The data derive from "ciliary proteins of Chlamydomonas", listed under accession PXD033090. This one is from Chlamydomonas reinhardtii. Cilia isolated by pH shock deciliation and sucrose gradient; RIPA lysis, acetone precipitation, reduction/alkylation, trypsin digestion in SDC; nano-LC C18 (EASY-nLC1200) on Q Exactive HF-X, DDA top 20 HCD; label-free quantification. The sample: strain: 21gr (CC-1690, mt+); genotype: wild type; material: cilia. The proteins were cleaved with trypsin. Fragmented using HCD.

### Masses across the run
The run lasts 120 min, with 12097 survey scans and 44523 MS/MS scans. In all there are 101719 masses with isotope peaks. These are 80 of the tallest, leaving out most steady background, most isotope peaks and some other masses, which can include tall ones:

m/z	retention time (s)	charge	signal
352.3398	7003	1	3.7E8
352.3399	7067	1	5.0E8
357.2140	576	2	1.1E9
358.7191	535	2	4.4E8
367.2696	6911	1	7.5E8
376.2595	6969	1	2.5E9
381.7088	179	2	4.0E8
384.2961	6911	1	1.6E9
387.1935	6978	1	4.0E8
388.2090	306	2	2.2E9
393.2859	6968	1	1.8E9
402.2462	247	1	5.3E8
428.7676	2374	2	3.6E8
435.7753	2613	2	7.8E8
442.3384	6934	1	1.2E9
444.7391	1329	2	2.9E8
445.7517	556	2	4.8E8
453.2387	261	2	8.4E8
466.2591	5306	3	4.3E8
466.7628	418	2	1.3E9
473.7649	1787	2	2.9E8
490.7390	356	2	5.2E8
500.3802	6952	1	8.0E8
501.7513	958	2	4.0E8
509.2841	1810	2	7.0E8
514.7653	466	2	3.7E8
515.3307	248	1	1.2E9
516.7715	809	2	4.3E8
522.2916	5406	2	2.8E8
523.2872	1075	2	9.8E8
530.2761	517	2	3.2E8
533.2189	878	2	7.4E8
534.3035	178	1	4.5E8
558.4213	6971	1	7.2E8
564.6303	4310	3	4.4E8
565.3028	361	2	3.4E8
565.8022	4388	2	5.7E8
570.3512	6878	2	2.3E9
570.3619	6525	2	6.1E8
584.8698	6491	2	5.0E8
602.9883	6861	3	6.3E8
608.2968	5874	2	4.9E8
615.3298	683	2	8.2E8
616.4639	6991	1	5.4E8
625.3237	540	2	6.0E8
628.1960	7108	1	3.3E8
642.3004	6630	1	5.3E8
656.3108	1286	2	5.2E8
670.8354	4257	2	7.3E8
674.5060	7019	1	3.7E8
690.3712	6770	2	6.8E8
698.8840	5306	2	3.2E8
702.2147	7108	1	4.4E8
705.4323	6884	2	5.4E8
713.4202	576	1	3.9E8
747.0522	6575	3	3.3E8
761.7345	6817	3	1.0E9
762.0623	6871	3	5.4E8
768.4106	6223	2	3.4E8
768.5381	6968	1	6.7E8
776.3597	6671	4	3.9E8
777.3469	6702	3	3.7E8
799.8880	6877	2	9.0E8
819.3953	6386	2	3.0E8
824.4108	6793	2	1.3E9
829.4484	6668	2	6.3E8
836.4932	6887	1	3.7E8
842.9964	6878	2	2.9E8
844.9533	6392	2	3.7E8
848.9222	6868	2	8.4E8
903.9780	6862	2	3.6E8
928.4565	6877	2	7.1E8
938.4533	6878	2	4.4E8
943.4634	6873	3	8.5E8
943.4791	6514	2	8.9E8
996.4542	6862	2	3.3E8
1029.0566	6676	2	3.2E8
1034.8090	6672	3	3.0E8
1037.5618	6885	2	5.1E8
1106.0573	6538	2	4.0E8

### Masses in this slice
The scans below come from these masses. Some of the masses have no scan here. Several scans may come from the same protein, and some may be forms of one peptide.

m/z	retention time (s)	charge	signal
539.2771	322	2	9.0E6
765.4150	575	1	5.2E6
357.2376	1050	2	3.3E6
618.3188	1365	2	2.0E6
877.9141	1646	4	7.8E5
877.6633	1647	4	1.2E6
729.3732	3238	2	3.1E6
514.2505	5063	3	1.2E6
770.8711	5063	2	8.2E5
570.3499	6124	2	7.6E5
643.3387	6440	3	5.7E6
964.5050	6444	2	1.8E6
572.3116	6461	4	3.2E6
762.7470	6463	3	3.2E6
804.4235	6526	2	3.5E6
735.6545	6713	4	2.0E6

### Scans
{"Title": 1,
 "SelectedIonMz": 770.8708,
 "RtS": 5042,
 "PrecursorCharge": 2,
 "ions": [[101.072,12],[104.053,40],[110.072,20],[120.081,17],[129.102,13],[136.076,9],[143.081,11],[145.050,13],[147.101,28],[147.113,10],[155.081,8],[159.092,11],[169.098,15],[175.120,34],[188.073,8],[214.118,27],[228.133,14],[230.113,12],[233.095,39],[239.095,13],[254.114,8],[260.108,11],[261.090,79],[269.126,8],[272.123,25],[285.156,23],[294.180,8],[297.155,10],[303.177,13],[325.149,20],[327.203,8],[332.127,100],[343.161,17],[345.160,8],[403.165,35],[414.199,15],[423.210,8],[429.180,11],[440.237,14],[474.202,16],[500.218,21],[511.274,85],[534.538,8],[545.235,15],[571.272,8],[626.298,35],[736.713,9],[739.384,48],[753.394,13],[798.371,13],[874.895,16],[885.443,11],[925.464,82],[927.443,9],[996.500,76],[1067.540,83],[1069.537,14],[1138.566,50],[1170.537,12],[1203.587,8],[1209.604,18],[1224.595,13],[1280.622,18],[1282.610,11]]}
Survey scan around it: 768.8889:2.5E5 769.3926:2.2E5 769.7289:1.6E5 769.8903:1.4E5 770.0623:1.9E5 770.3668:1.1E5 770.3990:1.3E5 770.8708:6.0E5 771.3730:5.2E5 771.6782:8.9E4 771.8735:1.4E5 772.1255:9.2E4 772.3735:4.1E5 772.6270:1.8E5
Assignments: 175.12: y1 +R | 303.18: y3 +GA | 440.24: y4 +H | 511.27: y5 +A | 626.30: y6 +D | 739.38: y7 +L | 925.46: y8 +W | 996.50: y9 +A | 1067.54: y10 +A | 1138.57: y11 +A | 1209.60: y12 +A | 261.09: b2 +ME | 332.13: b3 +A | 403.17: b4 +A | 474.20: b5 +A | 545.24: b6 +A | 423.21: y4-17 | 233.10: a2 | 143.08: internal AA | 214.12: internal AAA | 254.11: internal EAA-18 | 272.12: internal EAA | 285.16: internal AAAA | 343.16: internal EAAA | 104.05: Imm-M | 110.07: Imm-H | 159.09: Imm-W
Leading candidate: MEAAAAAWLDAHGAR
Estimated confidence: 99%

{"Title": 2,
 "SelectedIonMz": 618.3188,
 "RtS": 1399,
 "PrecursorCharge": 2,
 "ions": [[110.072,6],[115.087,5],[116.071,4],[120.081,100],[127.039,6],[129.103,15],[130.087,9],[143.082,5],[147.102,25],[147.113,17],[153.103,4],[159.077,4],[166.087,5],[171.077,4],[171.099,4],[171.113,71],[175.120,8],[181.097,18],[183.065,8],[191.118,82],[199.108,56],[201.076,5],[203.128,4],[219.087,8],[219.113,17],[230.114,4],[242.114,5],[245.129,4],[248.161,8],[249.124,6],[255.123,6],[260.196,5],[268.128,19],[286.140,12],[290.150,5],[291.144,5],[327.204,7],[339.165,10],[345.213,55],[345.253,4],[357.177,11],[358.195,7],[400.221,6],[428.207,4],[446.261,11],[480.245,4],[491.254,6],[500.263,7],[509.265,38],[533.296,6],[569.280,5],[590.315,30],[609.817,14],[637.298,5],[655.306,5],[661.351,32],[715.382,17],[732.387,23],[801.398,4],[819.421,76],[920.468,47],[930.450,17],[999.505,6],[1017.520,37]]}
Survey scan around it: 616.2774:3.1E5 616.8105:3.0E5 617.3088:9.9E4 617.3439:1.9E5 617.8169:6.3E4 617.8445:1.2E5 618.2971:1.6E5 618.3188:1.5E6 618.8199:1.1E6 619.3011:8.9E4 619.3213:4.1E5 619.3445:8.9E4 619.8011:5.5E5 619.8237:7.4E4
Assignments: 147.11: y1 +K | 248.16: y2 +T | 345.21: y3 +P | 446.26: y4 +T | 533.30: y5 +S | 590.32: y6 +G | 661.35: y7 +A | 732.39: y8 +A | 819.42: y9 +S | 920.47: y10 +T | 1017.52: y11 +P | 509.27: y11^2+ | 219.11: b2 +AF | 129.10: y1-18 | 130.09: y1-17 | 327.20: y3-18 | 999.51: y11-18 | 500.26: y11-18^2+ | 191.12: a2 | 115.09: internal AA-28 | 143.08: internal AA | 159.08: internal SA | 171.11: internal PT-28 | 181.10: internal PT-18 | 199.11: internal PT | 230.11: internal SAA | 245.13: internal FP | 268.13: internal PTS-18 | 286.14: internal PTS | 357.18: internal PTSA | 120.08: Imm-F
Leading candidate: AFPTSAAGSTPTK
Estimated confidence: 99%

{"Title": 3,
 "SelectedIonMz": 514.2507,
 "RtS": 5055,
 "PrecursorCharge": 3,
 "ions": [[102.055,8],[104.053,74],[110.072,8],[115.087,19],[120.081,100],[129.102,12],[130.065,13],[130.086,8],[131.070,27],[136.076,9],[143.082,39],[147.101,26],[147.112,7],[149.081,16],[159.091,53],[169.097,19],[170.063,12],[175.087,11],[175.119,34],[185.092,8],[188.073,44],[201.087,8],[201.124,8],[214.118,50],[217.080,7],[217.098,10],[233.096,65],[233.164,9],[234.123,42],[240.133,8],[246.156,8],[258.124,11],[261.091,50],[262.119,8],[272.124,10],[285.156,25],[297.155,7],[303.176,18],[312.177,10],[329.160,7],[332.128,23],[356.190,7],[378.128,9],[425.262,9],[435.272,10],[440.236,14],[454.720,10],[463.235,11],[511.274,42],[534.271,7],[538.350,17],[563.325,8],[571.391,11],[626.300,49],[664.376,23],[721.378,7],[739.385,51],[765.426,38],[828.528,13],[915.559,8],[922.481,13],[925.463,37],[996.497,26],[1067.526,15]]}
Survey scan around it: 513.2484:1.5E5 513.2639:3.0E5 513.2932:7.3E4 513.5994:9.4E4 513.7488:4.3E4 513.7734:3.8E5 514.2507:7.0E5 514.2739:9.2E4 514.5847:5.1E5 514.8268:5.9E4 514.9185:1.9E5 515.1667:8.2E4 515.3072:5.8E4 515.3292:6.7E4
Same neutral mass as scan 1, in a different charge state and at about the same time. The peaks in common include scan 1's y1, y3, y4, y5, y6, y7, y8 and y9.
Assignments: 175.12: y1 +R | 246.16: y2 +A | 303.18: y3 +G | 440.24: y4 +H | 511.27: y5 +A | 626.30: y6 +D | 739.39: y7 +L | 925.46: y8 +W | 463.24: y8^2+ | 996.50: y9 +A | 534.27: y10^2+ +A | 261.09: b2 +ME | 332.13: b3 +A | 721.38: y7-18 | 454.72: y8-17^2+ | 233.10: a2 | 115.09: internal AA-28 | 143.08: internal AA | 201.09: internal EA | 214.12: internal AAA | 258.12: internal AW | 272.12: internal EAA | 285.16: internal AAAA | 329.16: internal AAW | 102.06: Imm-E | 104.05: Imm-M | 110.07: Imm-H | 159.09: Imm-W
Leading candidate: MEAAAAAWLDAHGAR
Estimated confidence: 99%

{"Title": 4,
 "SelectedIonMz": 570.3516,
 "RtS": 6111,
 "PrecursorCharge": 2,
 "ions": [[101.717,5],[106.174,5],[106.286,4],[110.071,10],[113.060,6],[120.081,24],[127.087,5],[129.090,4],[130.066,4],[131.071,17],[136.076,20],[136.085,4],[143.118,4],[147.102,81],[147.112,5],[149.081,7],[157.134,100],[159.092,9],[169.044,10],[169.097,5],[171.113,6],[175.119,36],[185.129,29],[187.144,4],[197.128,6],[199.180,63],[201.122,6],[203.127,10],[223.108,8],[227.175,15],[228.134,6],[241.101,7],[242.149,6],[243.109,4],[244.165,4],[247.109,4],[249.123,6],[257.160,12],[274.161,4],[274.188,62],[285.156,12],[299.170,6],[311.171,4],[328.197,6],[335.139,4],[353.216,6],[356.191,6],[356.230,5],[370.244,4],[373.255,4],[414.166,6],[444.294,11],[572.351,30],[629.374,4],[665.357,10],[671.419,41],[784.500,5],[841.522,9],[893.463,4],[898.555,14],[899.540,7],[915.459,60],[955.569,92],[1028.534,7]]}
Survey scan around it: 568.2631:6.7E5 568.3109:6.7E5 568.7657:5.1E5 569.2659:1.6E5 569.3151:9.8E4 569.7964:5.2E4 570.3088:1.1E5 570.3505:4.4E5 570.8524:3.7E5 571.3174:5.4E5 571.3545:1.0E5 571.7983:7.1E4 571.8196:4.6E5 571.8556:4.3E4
Assignments: 175.12: y1 +R | 274.19: y2 +V | 373.26: y3 +V | 444.29: y4 +A | 572.35: y5 +Q | 671.42: y6 +V | 784.50: y7 +L | 841.52: y8 +G | 898.56: y9 +G | 955.57: y10 +G | 185.13: b2 +AL | 242.15: b3 +G | 299.17: b4 +G | 356.19: b5 +G | 257.16: y2-17 | 356.23: y3-17 | 157.13: a2 | 328.20: a5 | 143.12: internal LG-28 | 171.11: internal LG | 228.13: internal VQ | 285.16: internal LGGG
Leading candidate: ALGGGLVQAVVR
Estimated confidence: 99%

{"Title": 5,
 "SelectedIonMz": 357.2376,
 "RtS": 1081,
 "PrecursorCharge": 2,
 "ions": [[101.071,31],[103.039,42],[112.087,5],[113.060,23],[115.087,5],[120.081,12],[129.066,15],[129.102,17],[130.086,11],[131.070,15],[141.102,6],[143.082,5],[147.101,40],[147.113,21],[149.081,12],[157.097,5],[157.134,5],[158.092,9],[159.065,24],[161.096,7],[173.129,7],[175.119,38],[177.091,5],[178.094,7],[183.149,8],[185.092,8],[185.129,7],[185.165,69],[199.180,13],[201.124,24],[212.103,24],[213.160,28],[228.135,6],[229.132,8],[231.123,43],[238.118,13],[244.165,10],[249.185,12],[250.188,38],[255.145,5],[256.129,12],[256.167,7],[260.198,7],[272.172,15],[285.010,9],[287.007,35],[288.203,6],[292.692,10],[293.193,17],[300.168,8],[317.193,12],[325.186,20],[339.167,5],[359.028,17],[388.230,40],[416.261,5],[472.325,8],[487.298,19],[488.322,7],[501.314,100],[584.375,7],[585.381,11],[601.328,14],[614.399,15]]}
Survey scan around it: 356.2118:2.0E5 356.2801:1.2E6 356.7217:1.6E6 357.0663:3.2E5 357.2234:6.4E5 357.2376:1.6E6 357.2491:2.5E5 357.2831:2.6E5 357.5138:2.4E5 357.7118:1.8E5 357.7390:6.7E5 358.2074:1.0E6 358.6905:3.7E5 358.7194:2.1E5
Assignments: 175.12: y1 +R | 317.19: y3 +AA | 388.23: y4 +A | 501.31: y5 +L | 614.40: y6 +L | 213.16: b2 +VL | 158.09: y1-17 | 229.13: y2-17 | 300.17: y3-17 | 185.17: a2 | 256.17: internal LAA | 112.09: Imm-R-17
Leading candidate: VLLAAAR
Estimated confidence: 85%

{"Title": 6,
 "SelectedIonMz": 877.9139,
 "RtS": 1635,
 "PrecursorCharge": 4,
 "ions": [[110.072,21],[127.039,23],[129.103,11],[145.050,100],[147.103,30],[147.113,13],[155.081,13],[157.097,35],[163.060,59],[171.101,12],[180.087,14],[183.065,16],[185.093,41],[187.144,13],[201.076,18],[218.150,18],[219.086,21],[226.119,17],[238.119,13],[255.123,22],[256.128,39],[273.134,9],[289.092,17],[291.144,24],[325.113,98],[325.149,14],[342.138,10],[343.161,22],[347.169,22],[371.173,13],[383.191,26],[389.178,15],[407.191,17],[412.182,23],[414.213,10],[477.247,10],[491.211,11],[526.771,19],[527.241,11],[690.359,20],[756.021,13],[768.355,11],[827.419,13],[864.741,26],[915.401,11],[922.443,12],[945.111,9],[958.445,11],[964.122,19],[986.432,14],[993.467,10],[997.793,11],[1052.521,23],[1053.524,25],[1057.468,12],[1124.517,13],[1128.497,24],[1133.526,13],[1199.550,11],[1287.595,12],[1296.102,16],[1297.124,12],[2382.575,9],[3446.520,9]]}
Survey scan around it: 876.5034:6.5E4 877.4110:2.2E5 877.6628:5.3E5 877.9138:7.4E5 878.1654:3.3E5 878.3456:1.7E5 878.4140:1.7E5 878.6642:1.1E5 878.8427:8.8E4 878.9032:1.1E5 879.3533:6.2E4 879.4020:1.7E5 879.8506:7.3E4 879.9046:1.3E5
Assignments: 147.11: y1 +K | 218.15: y2 +A | 477.25: y4 +MQ | 690.36: y7 +AAA | 827.42: y8 +H | 414.21: y8^2+ | 1052.52: y10 +PQ | 526.77: y10^2+ | 1296.10: y27^2+ | 185.09: b2 +SP | 256.13: b3 +A | 343.16: b4 +S | 129.10: y1-18 | 1124.52: y23-17^2+ | 1287.60: y27-17^2+ | 238.12: b3-18 | 325.15: b4-18 | 412.18: b5-18 | 157.10: a2 | 226.12: internal PGA | 110.07: Imm-H | 1053.52: y10 isotope
Leading candidate: SPASSSTGPGSPGATPAHTTSANSTASSPQHAAAMQAK isolated at M+2
Estimated confidence: 80%
Alternative assignments: SPASSSTGPGSPGATPAHTTSAN[Deamidated]STASSPQHAAAMQAK isolated at M+1 (prob. 10%)
Deamidation and a 13C precursor both add about 1 Da.

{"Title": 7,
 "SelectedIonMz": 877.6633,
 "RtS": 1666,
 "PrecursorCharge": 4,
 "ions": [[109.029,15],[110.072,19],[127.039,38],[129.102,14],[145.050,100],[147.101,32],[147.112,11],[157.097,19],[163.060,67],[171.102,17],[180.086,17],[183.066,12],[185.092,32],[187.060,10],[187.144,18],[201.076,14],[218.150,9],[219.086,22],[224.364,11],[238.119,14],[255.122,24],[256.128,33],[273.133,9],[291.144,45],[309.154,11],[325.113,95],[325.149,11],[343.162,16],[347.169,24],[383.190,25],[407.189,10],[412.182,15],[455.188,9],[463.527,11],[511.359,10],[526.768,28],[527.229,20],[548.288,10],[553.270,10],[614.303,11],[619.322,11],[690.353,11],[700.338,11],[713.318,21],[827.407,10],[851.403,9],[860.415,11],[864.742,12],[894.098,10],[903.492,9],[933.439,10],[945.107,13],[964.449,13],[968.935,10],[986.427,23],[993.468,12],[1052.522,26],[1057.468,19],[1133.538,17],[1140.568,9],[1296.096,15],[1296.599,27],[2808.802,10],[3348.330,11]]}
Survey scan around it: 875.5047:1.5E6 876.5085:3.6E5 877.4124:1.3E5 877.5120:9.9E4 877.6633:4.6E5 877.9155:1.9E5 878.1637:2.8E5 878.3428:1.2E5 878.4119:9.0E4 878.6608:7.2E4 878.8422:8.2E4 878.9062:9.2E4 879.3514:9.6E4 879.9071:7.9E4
Assignments: 147.11: y1 +K | 218.15: y2 +A | 548.29: y5 +AMQ | 619.32: y6 +A | 690.35: y7 +A | 827.41: y8 +H | 1052.52: y10 +PQ | 526.77: y10^2+ | 1296.10: y27^2+ | 185.09: b2 +SP | 256.13: b3 +A | 343.16: b4 +S | 129.10: y1-18 | 238.12: b3-18 | 325.15: b4-18 | 412.18: b5-18 | 157.10: a2 | 110.07: Imm-H | 1296.60: y27^2+ isotope
Leading candidate: SPASSSTGPGSPGATPAHTTSANSTASSPQHAAAMQAK isolated at M+1
Estimated confidence: 65%
Alternative assignments: SPASSSTGPGSPGATPAHTTSAN[Deamidated]STASSPQHAAAMQAK (prob. 20%)
Deamidation and a 13C precursor both add about 1 Da.

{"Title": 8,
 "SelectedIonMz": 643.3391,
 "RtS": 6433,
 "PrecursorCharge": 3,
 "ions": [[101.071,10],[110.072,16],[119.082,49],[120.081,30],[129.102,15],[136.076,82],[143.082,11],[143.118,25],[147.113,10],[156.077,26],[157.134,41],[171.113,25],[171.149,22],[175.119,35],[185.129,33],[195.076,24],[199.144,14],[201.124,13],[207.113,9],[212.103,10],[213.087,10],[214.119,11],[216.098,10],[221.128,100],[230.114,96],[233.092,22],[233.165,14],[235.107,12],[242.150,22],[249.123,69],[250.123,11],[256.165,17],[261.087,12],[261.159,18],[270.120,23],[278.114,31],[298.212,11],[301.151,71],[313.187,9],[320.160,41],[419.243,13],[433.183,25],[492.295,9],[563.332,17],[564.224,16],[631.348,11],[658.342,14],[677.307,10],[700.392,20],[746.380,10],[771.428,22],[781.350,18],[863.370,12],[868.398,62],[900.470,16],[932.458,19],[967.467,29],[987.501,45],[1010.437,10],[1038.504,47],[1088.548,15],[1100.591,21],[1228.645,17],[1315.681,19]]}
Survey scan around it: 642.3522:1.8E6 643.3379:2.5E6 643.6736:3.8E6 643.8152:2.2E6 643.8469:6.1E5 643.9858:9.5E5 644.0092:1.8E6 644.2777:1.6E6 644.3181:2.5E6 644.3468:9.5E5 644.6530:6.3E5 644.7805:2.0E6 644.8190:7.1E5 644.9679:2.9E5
Assignments: 175.12: y1 +R | 492.30: y4 +AFV | 563.33: y5 +A | 700.39: y6 +H | 771.43: y7 +A | 900.47: y8 +E | 987.50: y9 +S | 1100.59: y10 +L | 1228.65: y12 +GA | 1315.68: y13 +S | 658.34: y13^2+ | 230.11: b2 +TQ | 301.15: b3 +A | 212.10: b2-18 | 213.09: b2-17 | 214.12: internal AAA | 216.10: internal ASG | 242.15: internal AVA | 313.19: internal AVAA | 101.07: Imm-Q | 110.07: Imm-H | 120.08: Imm-F
Leading candidate: TQAVAAASGALSEAHAAFVR
Estimated confidence: 99%

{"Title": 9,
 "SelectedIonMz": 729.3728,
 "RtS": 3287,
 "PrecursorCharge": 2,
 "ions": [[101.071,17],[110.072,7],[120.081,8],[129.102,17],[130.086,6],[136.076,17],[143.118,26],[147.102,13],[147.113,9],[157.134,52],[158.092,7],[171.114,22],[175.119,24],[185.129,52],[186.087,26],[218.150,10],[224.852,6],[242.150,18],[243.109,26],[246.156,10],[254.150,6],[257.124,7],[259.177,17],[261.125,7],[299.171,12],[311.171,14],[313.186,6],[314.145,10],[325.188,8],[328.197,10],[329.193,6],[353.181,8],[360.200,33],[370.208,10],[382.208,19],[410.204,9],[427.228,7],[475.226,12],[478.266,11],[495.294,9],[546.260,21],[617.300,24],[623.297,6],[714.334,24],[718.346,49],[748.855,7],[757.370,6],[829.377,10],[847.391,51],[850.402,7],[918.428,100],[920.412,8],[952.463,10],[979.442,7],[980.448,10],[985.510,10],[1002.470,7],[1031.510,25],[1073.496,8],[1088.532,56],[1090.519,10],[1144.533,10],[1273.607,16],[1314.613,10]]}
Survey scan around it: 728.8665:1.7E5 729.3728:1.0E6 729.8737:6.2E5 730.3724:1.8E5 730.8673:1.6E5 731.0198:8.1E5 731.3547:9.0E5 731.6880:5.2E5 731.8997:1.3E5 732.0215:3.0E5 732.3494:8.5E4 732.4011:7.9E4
Assignments: 175.12: y1 +R | 246.16: y2 +A | 360.20: y3 +N | 475.23: y4 +D | 546.26: y5 +A | 617.30: y6 +A | 718.35: y7 +T | 847.39: y8 +E | 918.43: y9 +A | 1031.51: y10 +L | 1088.53: y11 +G | 1273.61: y13 +GQ | 185.13: b2 +AL | 242.15: b3 +G | 370.21: b4 +Q | 427.23: b5 +G | 158.09: y1-17 | 829.38: y8-18 | 353.18: b4-17 | 410.20: b5-17 | 157.13: a2 | 143.12: internal LG-28 | 171.11: internal LG | 186.09: internal GQ | 243.11: internal GQG | 299.17: internal LGQ | 101.07: Imm-Q
Leading candidate: ALGQGLAETAADNAR
Estimated confidence: 99%

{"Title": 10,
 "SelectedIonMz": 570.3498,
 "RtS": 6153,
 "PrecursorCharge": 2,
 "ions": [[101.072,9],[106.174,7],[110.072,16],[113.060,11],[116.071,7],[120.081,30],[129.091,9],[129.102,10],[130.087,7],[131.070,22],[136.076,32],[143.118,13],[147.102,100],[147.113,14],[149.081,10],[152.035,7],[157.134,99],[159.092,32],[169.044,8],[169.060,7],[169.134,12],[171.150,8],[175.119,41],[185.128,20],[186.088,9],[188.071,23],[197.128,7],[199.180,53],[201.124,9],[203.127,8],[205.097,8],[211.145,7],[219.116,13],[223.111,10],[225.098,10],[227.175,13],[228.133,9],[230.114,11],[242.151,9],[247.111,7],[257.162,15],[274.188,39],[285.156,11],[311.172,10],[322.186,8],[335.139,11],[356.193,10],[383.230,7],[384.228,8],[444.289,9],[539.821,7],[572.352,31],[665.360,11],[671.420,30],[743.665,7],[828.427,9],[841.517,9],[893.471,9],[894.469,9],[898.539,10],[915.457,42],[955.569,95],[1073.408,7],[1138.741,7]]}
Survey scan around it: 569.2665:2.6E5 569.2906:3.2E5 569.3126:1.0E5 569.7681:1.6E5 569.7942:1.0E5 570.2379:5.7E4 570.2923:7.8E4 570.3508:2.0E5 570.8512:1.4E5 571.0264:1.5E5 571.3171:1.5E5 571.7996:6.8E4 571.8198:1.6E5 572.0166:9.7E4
Same precursor as scan 4. The peaks in common include scan 4's y1, y2, y4, y5, y6, y8, y9 and y10.
Assignments: 175.12: y1 +R | 274.19: y2 +V | 444.29: y4 +AV | 572.35: y5 +Q | 671.42: y6 +V | 841.52: y8 +GL | 898.54: y9 +G | 955.57: y10 +G | 185.13: b2 +AL | 242.15: b3 +G | 356.19: b5 +GG | 257.16: y2-17 | 157.13: a2 | 228.13: internal LGG | 285.16: internal LGGG | 101.07: Imm-Q
Leading candidate: ALGGGLVQAVVR
Estimated confidence: 99%

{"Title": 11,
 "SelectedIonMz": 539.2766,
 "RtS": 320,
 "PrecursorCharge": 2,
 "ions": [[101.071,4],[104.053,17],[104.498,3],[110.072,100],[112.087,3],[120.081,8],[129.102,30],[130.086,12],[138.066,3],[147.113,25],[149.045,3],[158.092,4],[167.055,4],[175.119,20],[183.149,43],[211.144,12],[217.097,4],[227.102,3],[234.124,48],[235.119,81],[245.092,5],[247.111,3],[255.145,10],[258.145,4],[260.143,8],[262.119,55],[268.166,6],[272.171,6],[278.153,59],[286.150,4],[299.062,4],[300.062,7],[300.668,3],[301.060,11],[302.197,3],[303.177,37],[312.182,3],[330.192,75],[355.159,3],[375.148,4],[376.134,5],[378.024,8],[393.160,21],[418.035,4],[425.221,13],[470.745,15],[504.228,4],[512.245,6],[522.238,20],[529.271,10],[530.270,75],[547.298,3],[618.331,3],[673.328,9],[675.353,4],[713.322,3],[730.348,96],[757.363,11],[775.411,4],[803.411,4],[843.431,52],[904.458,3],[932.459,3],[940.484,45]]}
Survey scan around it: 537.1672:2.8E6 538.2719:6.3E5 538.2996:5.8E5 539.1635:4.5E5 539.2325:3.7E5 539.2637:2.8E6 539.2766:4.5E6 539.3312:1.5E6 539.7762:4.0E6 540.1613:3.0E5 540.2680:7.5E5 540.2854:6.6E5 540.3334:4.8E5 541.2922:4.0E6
Assignments: 175.12: y1 +R | 303.18: y2 +Q | 529.27: y4 +PE | 673.33: y6 +GS | 730.35: y7 +G | 843.43: y8 +L | 940.48: y9 +P | 470.75: y9^2+ | 235.12: b2 +HP | 158.09: y1-17 | 286.15: y2-17 | 512.25: y4-17 | 713.32: y7-17 | 330.19: b3-18 | 757.36: b8-18 | 530.27: parent-18^2+ | 183.15: internal PL-28 | 211.14: internal PL | 227.10: internal PE | 268.17: internal PLG | 355.16: internal PEQ | 101.07: Imm-Q | 110.07: Imm-H | 112.09: Imm-R-17
Leading candidate: HPLGGSPEQR
Estimated confidence: 99%

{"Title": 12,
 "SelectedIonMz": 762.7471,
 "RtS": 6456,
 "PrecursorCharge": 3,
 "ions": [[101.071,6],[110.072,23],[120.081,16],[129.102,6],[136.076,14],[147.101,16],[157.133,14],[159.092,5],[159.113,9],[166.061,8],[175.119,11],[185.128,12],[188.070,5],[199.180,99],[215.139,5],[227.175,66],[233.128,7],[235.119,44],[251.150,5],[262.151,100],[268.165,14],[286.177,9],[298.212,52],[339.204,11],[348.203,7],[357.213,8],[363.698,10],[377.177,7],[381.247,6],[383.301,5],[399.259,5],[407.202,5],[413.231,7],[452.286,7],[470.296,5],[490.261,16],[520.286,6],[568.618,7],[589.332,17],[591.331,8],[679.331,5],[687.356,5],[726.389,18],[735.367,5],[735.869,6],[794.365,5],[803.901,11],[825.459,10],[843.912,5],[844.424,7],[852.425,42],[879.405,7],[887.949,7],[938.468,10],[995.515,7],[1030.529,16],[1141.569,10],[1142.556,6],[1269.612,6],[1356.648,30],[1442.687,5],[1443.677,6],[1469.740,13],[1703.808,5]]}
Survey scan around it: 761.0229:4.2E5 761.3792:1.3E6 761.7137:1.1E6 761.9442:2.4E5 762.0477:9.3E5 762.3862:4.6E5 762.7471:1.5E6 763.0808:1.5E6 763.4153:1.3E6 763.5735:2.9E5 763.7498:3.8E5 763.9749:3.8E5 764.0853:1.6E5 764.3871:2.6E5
Assignments: 175.12: y1 +R | 262.15: y2 +S | 377.18: y3 +D | 490.26: y4 +L | 589.33: y5 +V | 726.39: y6 +H | 363.70: y6^2+ | 825.46: y7 +V | 413.23: y7^2+ | 1141.57: y10 +SND | 1269.61: y11 +Q | 1356.65: y12 +S | 1469.74: y13 +I | 735.37: y13^2+ | 803.90: y14^2+ +H | 852.43: y15^2+ +P | 887.95: y16^2+ +A | 938.47: y17^2+ +T | 1030.53: y19^2+ +AI | 687.36: y19^3+ | 227.18: b2 +LI | 298.21: b3 +A | 843.91: y15-17^2+ | 199.18: a2 | 157.13: internal IA-28 | 185.13: internal IA | 215.14: internal IT | 235.12: internal PH | 251.15: internal HI | 268.17: internal AIT-18 | 286.18: internal AIT | 348.20: internal PHI | 357.21: internal AITA | 399.26: internal IAIT | 407.20: internal TAPH | 101.07: Imm-Q | 110.07: Imm-H | 735.87: y13^2+ isotope
Leading candidate: LIAITAPHISQSNDVHVLDSR
Estimated confidence: 99%

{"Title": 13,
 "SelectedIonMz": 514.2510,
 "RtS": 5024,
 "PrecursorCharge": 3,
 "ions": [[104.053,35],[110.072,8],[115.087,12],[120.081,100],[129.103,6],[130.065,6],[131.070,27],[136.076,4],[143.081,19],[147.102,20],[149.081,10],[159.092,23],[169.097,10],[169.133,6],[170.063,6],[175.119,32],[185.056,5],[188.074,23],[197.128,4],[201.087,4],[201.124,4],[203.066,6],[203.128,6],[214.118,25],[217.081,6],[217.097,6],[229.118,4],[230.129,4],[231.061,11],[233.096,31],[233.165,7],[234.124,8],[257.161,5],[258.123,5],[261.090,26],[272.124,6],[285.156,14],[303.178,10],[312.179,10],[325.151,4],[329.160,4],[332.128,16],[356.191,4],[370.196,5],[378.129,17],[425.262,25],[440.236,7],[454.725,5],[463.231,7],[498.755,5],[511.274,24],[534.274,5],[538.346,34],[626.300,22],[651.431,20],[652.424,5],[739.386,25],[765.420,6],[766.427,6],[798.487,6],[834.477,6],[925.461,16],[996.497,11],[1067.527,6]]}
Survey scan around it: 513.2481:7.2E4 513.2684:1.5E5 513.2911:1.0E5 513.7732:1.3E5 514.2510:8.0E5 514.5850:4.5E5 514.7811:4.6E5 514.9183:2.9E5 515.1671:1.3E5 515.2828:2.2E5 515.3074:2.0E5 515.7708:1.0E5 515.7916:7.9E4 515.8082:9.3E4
The same precursor as scan 3. Shared peaks include that scan's y4, y5, y6, y7, y8, y8^2+, y9 and y10^2+.
Assignments: 175.12: y1 +R | 303.18: y3 +GA | 440.24: y4 +H | 511.27: y5 +A | 626.30: y6 +D | 739.39: y7 +L | 370.20: y7^2+ | 925.46: y8 +W | 463.23: y8^2+ | 996.50: y9 +A | 498.76: y9^2+ | 1067.53: y10 +A | 534.27: y10^2+ | 261.09: b2 +ME | 332.13: b3 +A | 454.73: y8-17^2+ | 233.10: a2 | 214.12: internal AAA | 272.12: internal EAA | 285.16: internal AAAA | 329.16: internal AAW | 104.05: Imm-M | 110.07: Imm-H | 159.09: Imm-W
Leading candidate: MEAAAAAWLDAHGAR
Estimated confidence: 99%
Looks chimeric with: DDFLLLHR (2+), giving 231.06: b2 | 312.18: y2 | 378.13: b3 | 425.26: y3 | 538.35: y4 | 651.43: y5

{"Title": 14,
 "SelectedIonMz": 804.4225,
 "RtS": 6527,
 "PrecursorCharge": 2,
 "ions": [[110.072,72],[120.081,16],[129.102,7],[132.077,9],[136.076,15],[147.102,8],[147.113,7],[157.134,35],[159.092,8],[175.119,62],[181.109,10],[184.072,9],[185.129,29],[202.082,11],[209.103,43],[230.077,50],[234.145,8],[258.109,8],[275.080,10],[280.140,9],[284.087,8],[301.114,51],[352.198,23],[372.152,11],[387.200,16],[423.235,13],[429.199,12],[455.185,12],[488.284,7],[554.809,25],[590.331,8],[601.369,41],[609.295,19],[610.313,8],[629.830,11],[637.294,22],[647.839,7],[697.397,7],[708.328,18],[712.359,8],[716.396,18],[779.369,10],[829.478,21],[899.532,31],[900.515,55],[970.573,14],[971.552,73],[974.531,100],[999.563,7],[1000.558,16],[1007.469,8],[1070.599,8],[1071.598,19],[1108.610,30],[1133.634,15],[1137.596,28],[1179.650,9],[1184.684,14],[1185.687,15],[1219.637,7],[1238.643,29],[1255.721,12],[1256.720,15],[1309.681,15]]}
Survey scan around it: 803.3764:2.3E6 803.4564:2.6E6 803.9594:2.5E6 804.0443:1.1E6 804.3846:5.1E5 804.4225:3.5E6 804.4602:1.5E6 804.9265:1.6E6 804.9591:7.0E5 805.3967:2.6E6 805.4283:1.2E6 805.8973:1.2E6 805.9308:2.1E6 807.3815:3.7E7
Assignments: 175.12: y1 +R | 488.28: y4 +ALE | 601.37: y5 +L | 716.40: y6 +D | 829.48: y7 +L | 900.52: y8 +A | 971.55: y9 +A | 1108.61: y10 +H | 554.81: y10^2+ | 1179.65: y11 +A | 590.33: y11^2+ | 647.84: y12^2+ +D | 712.36: y13^2+ +E | 185.13: b2 +AL | 429.20: b4 +ED | 637.29: b6 +AH | 708.33: b7 +A | 779.37: b8 +A | 157.13: a2 | 609.30: a6 | 181.11: internal AH-28 | 209.10: internal AH | 280.14: internal AHA | 110.07: Imm-H
Leading candidate: ALEDAHAALDLALER
Estimated confidence: 99%
Looks chimeric with: NDAATYPYLTLPDR (2+), giving 230.08: b2 | 301.11: b3 | 372.15: b4 | 387.20: y3 | 974.53: y8 | 1137.60: y9 | 1238.64: y10 | 1309.68: y11

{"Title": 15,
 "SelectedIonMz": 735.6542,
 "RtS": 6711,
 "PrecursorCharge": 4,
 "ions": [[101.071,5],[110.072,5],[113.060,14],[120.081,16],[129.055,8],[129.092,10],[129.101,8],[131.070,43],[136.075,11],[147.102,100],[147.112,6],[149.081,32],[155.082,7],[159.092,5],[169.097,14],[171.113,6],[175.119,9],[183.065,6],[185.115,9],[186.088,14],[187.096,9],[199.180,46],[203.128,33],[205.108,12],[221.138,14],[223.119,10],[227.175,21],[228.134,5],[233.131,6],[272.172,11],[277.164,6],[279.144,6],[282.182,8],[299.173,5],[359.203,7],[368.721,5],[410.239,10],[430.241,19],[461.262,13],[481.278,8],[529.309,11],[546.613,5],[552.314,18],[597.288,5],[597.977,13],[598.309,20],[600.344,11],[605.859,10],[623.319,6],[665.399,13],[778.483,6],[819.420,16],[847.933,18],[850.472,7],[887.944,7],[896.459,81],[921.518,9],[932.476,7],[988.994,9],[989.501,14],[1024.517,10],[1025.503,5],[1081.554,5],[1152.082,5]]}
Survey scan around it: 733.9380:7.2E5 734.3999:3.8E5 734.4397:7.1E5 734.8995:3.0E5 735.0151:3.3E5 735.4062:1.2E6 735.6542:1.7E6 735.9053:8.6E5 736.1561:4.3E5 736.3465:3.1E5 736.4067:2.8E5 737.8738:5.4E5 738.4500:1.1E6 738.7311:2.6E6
Assignments: 175.12: y1 +R | 272.17: y2 +P | 359.20: y3 +S | 430.24: y4 +A | 529.31: y5 +V | 600.34: y6 +A | 819.42: y18^2+ | 546.61: y18^3+ | 847.93: y19^2+ +G | 896.46: y20^2+ +P | 597.98: y20^3+ | 988.99: y22^2+ +NA | 1024.52: y23^2+ +A | 227.18: b2 +II | 778.48: b8 | 887.94: y20-17^2+ | 199.18: a2 | 186.09: internal GAG | 282.18: internal IPA | 299.17: internal IAN | 410.24: internal PALQ | 481.28: internal PALQA | 552.31: internal PALQAA | 101.07: Imm-Q | 598.31: y20^3+ isotope | 989.50: y22^2+ isotope
Leading candidate: IIPALQAAIANAPGPGERPTSGAGGAAVASPR isolated at M+1
Estimated confidence: 90%

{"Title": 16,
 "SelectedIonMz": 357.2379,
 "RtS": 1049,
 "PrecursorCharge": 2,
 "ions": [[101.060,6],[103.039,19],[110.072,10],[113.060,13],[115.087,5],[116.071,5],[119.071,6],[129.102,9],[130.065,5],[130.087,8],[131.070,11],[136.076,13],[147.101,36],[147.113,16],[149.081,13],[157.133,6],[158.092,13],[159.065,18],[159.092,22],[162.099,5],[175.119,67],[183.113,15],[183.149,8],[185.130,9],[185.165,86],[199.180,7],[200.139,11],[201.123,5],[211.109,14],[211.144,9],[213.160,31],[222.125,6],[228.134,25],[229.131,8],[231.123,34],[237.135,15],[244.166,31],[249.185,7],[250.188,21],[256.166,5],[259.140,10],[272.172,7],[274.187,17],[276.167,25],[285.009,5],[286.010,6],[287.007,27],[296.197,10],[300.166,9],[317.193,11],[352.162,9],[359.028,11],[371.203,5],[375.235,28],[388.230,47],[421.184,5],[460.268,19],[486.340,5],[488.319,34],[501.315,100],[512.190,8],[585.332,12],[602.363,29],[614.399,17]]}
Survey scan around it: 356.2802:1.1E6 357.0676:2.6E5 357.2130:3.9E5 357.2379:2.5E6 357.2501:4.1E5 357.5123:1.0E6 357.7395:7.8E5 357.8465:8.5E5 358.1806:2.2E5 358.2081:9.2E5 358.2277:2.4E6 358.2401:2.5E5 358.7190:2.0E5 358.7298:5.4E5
The same precursor as scan 5. Shared peaks include that scan's b2, y1, y3, y4, y5 and y6.
Assignments: 175.12: y1 +R | 317.19: y3 +AA | 388.23: y4 +A | 501.32: y5 +L | 614.40: y6 +L | 213.16: b2 +VL | 158.09: y1-17 | 229.13: y2-17 | 300.17: y3-17 | 371.20: y4-17 | 185.17: a2 | 256.17: internal LAA
Leading candidate: VLLAAAR
Estimated confidence: 85%

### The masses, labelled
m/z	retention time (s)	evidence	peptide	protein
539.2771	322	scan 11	HPLGGSPEQR	Uncharacterized protein (A0A2K3DGY1)
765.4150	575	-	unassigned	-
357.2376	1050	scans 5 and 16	VLLAAAR	Uncharacterized protein (A0A2K3DGY1)
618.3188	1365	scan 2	AFPTSAAGSTPTK	Uncharacterized protein (A0A2K3DGY1)
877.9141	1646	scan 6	SPASSSTGPGSPGATPAHTTSANSTASSPQHAAAMQAK isolated at M+2 (uncertain)	Uncharacterized protein (A0A2K3DGY1)
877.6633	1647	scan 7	SPASSSTGPGSPGATPAHTTSANSTASSPQHAAAMQAK isolated at M+1 (uncertain)	Uncharacterized protein (A0A2K3DGY1)
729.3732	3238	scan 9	ALGQGLAETAADNAR	Uncharacterized protein (A0A2K3DGY1)
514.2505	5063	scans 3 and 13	MEAAAAAWLDAHGAR	Uncharacterized protein (A0A2K3DGY1)
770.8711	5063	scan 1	MEAAAAAWLDAHGAR	Uncharacterized protein (A0A2K3DGY1)
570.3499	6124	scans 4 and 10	ALGGGLVQAVVR	Uncharacterized protein (A0A2K3DGY1)
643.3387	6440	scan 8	TQAVAAASGALSEAHAAFVR	Uncharacterized protein (A0A2K3DGY1)
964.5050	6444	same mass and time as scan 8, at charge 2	TQAVAAASGALSEAHAAFVR	Uncharacterized protein (A0A2K3DGY1)
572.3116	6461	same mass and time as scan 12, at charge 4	LIAITAPHISQSNDVHVLDSR	Uncharacterized protein (A0A2K3DGY1)
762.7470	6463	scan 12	LIAITAPHISQSNDVHVLDSR	Uncharacterized protein (A0A2K3DGY1)
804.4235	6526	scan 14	ALEDAHAALDLALER	Uncharacterized protein (A0A2K3DGY1)
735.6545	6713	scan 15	IIPALQAAIANAPGPGERPTSGAGGAAVASPR isolated at M+1	Uncharacterized protein (A0A2K3DGY1)

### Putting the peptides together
- Scans 1, 2, 3, 4, 5, 6, 7, 8, 9, 10, 11, 12, 13, 14, 15 and 16: 11 peptides of Uncharacterized protein (CHLRE_08g367250v5, A0A2K3DGY1). These scans cover residues 178-237, 345-359, 396-410, 423-432, 490-504, 532-581 and 710-742 of its 1631 residues.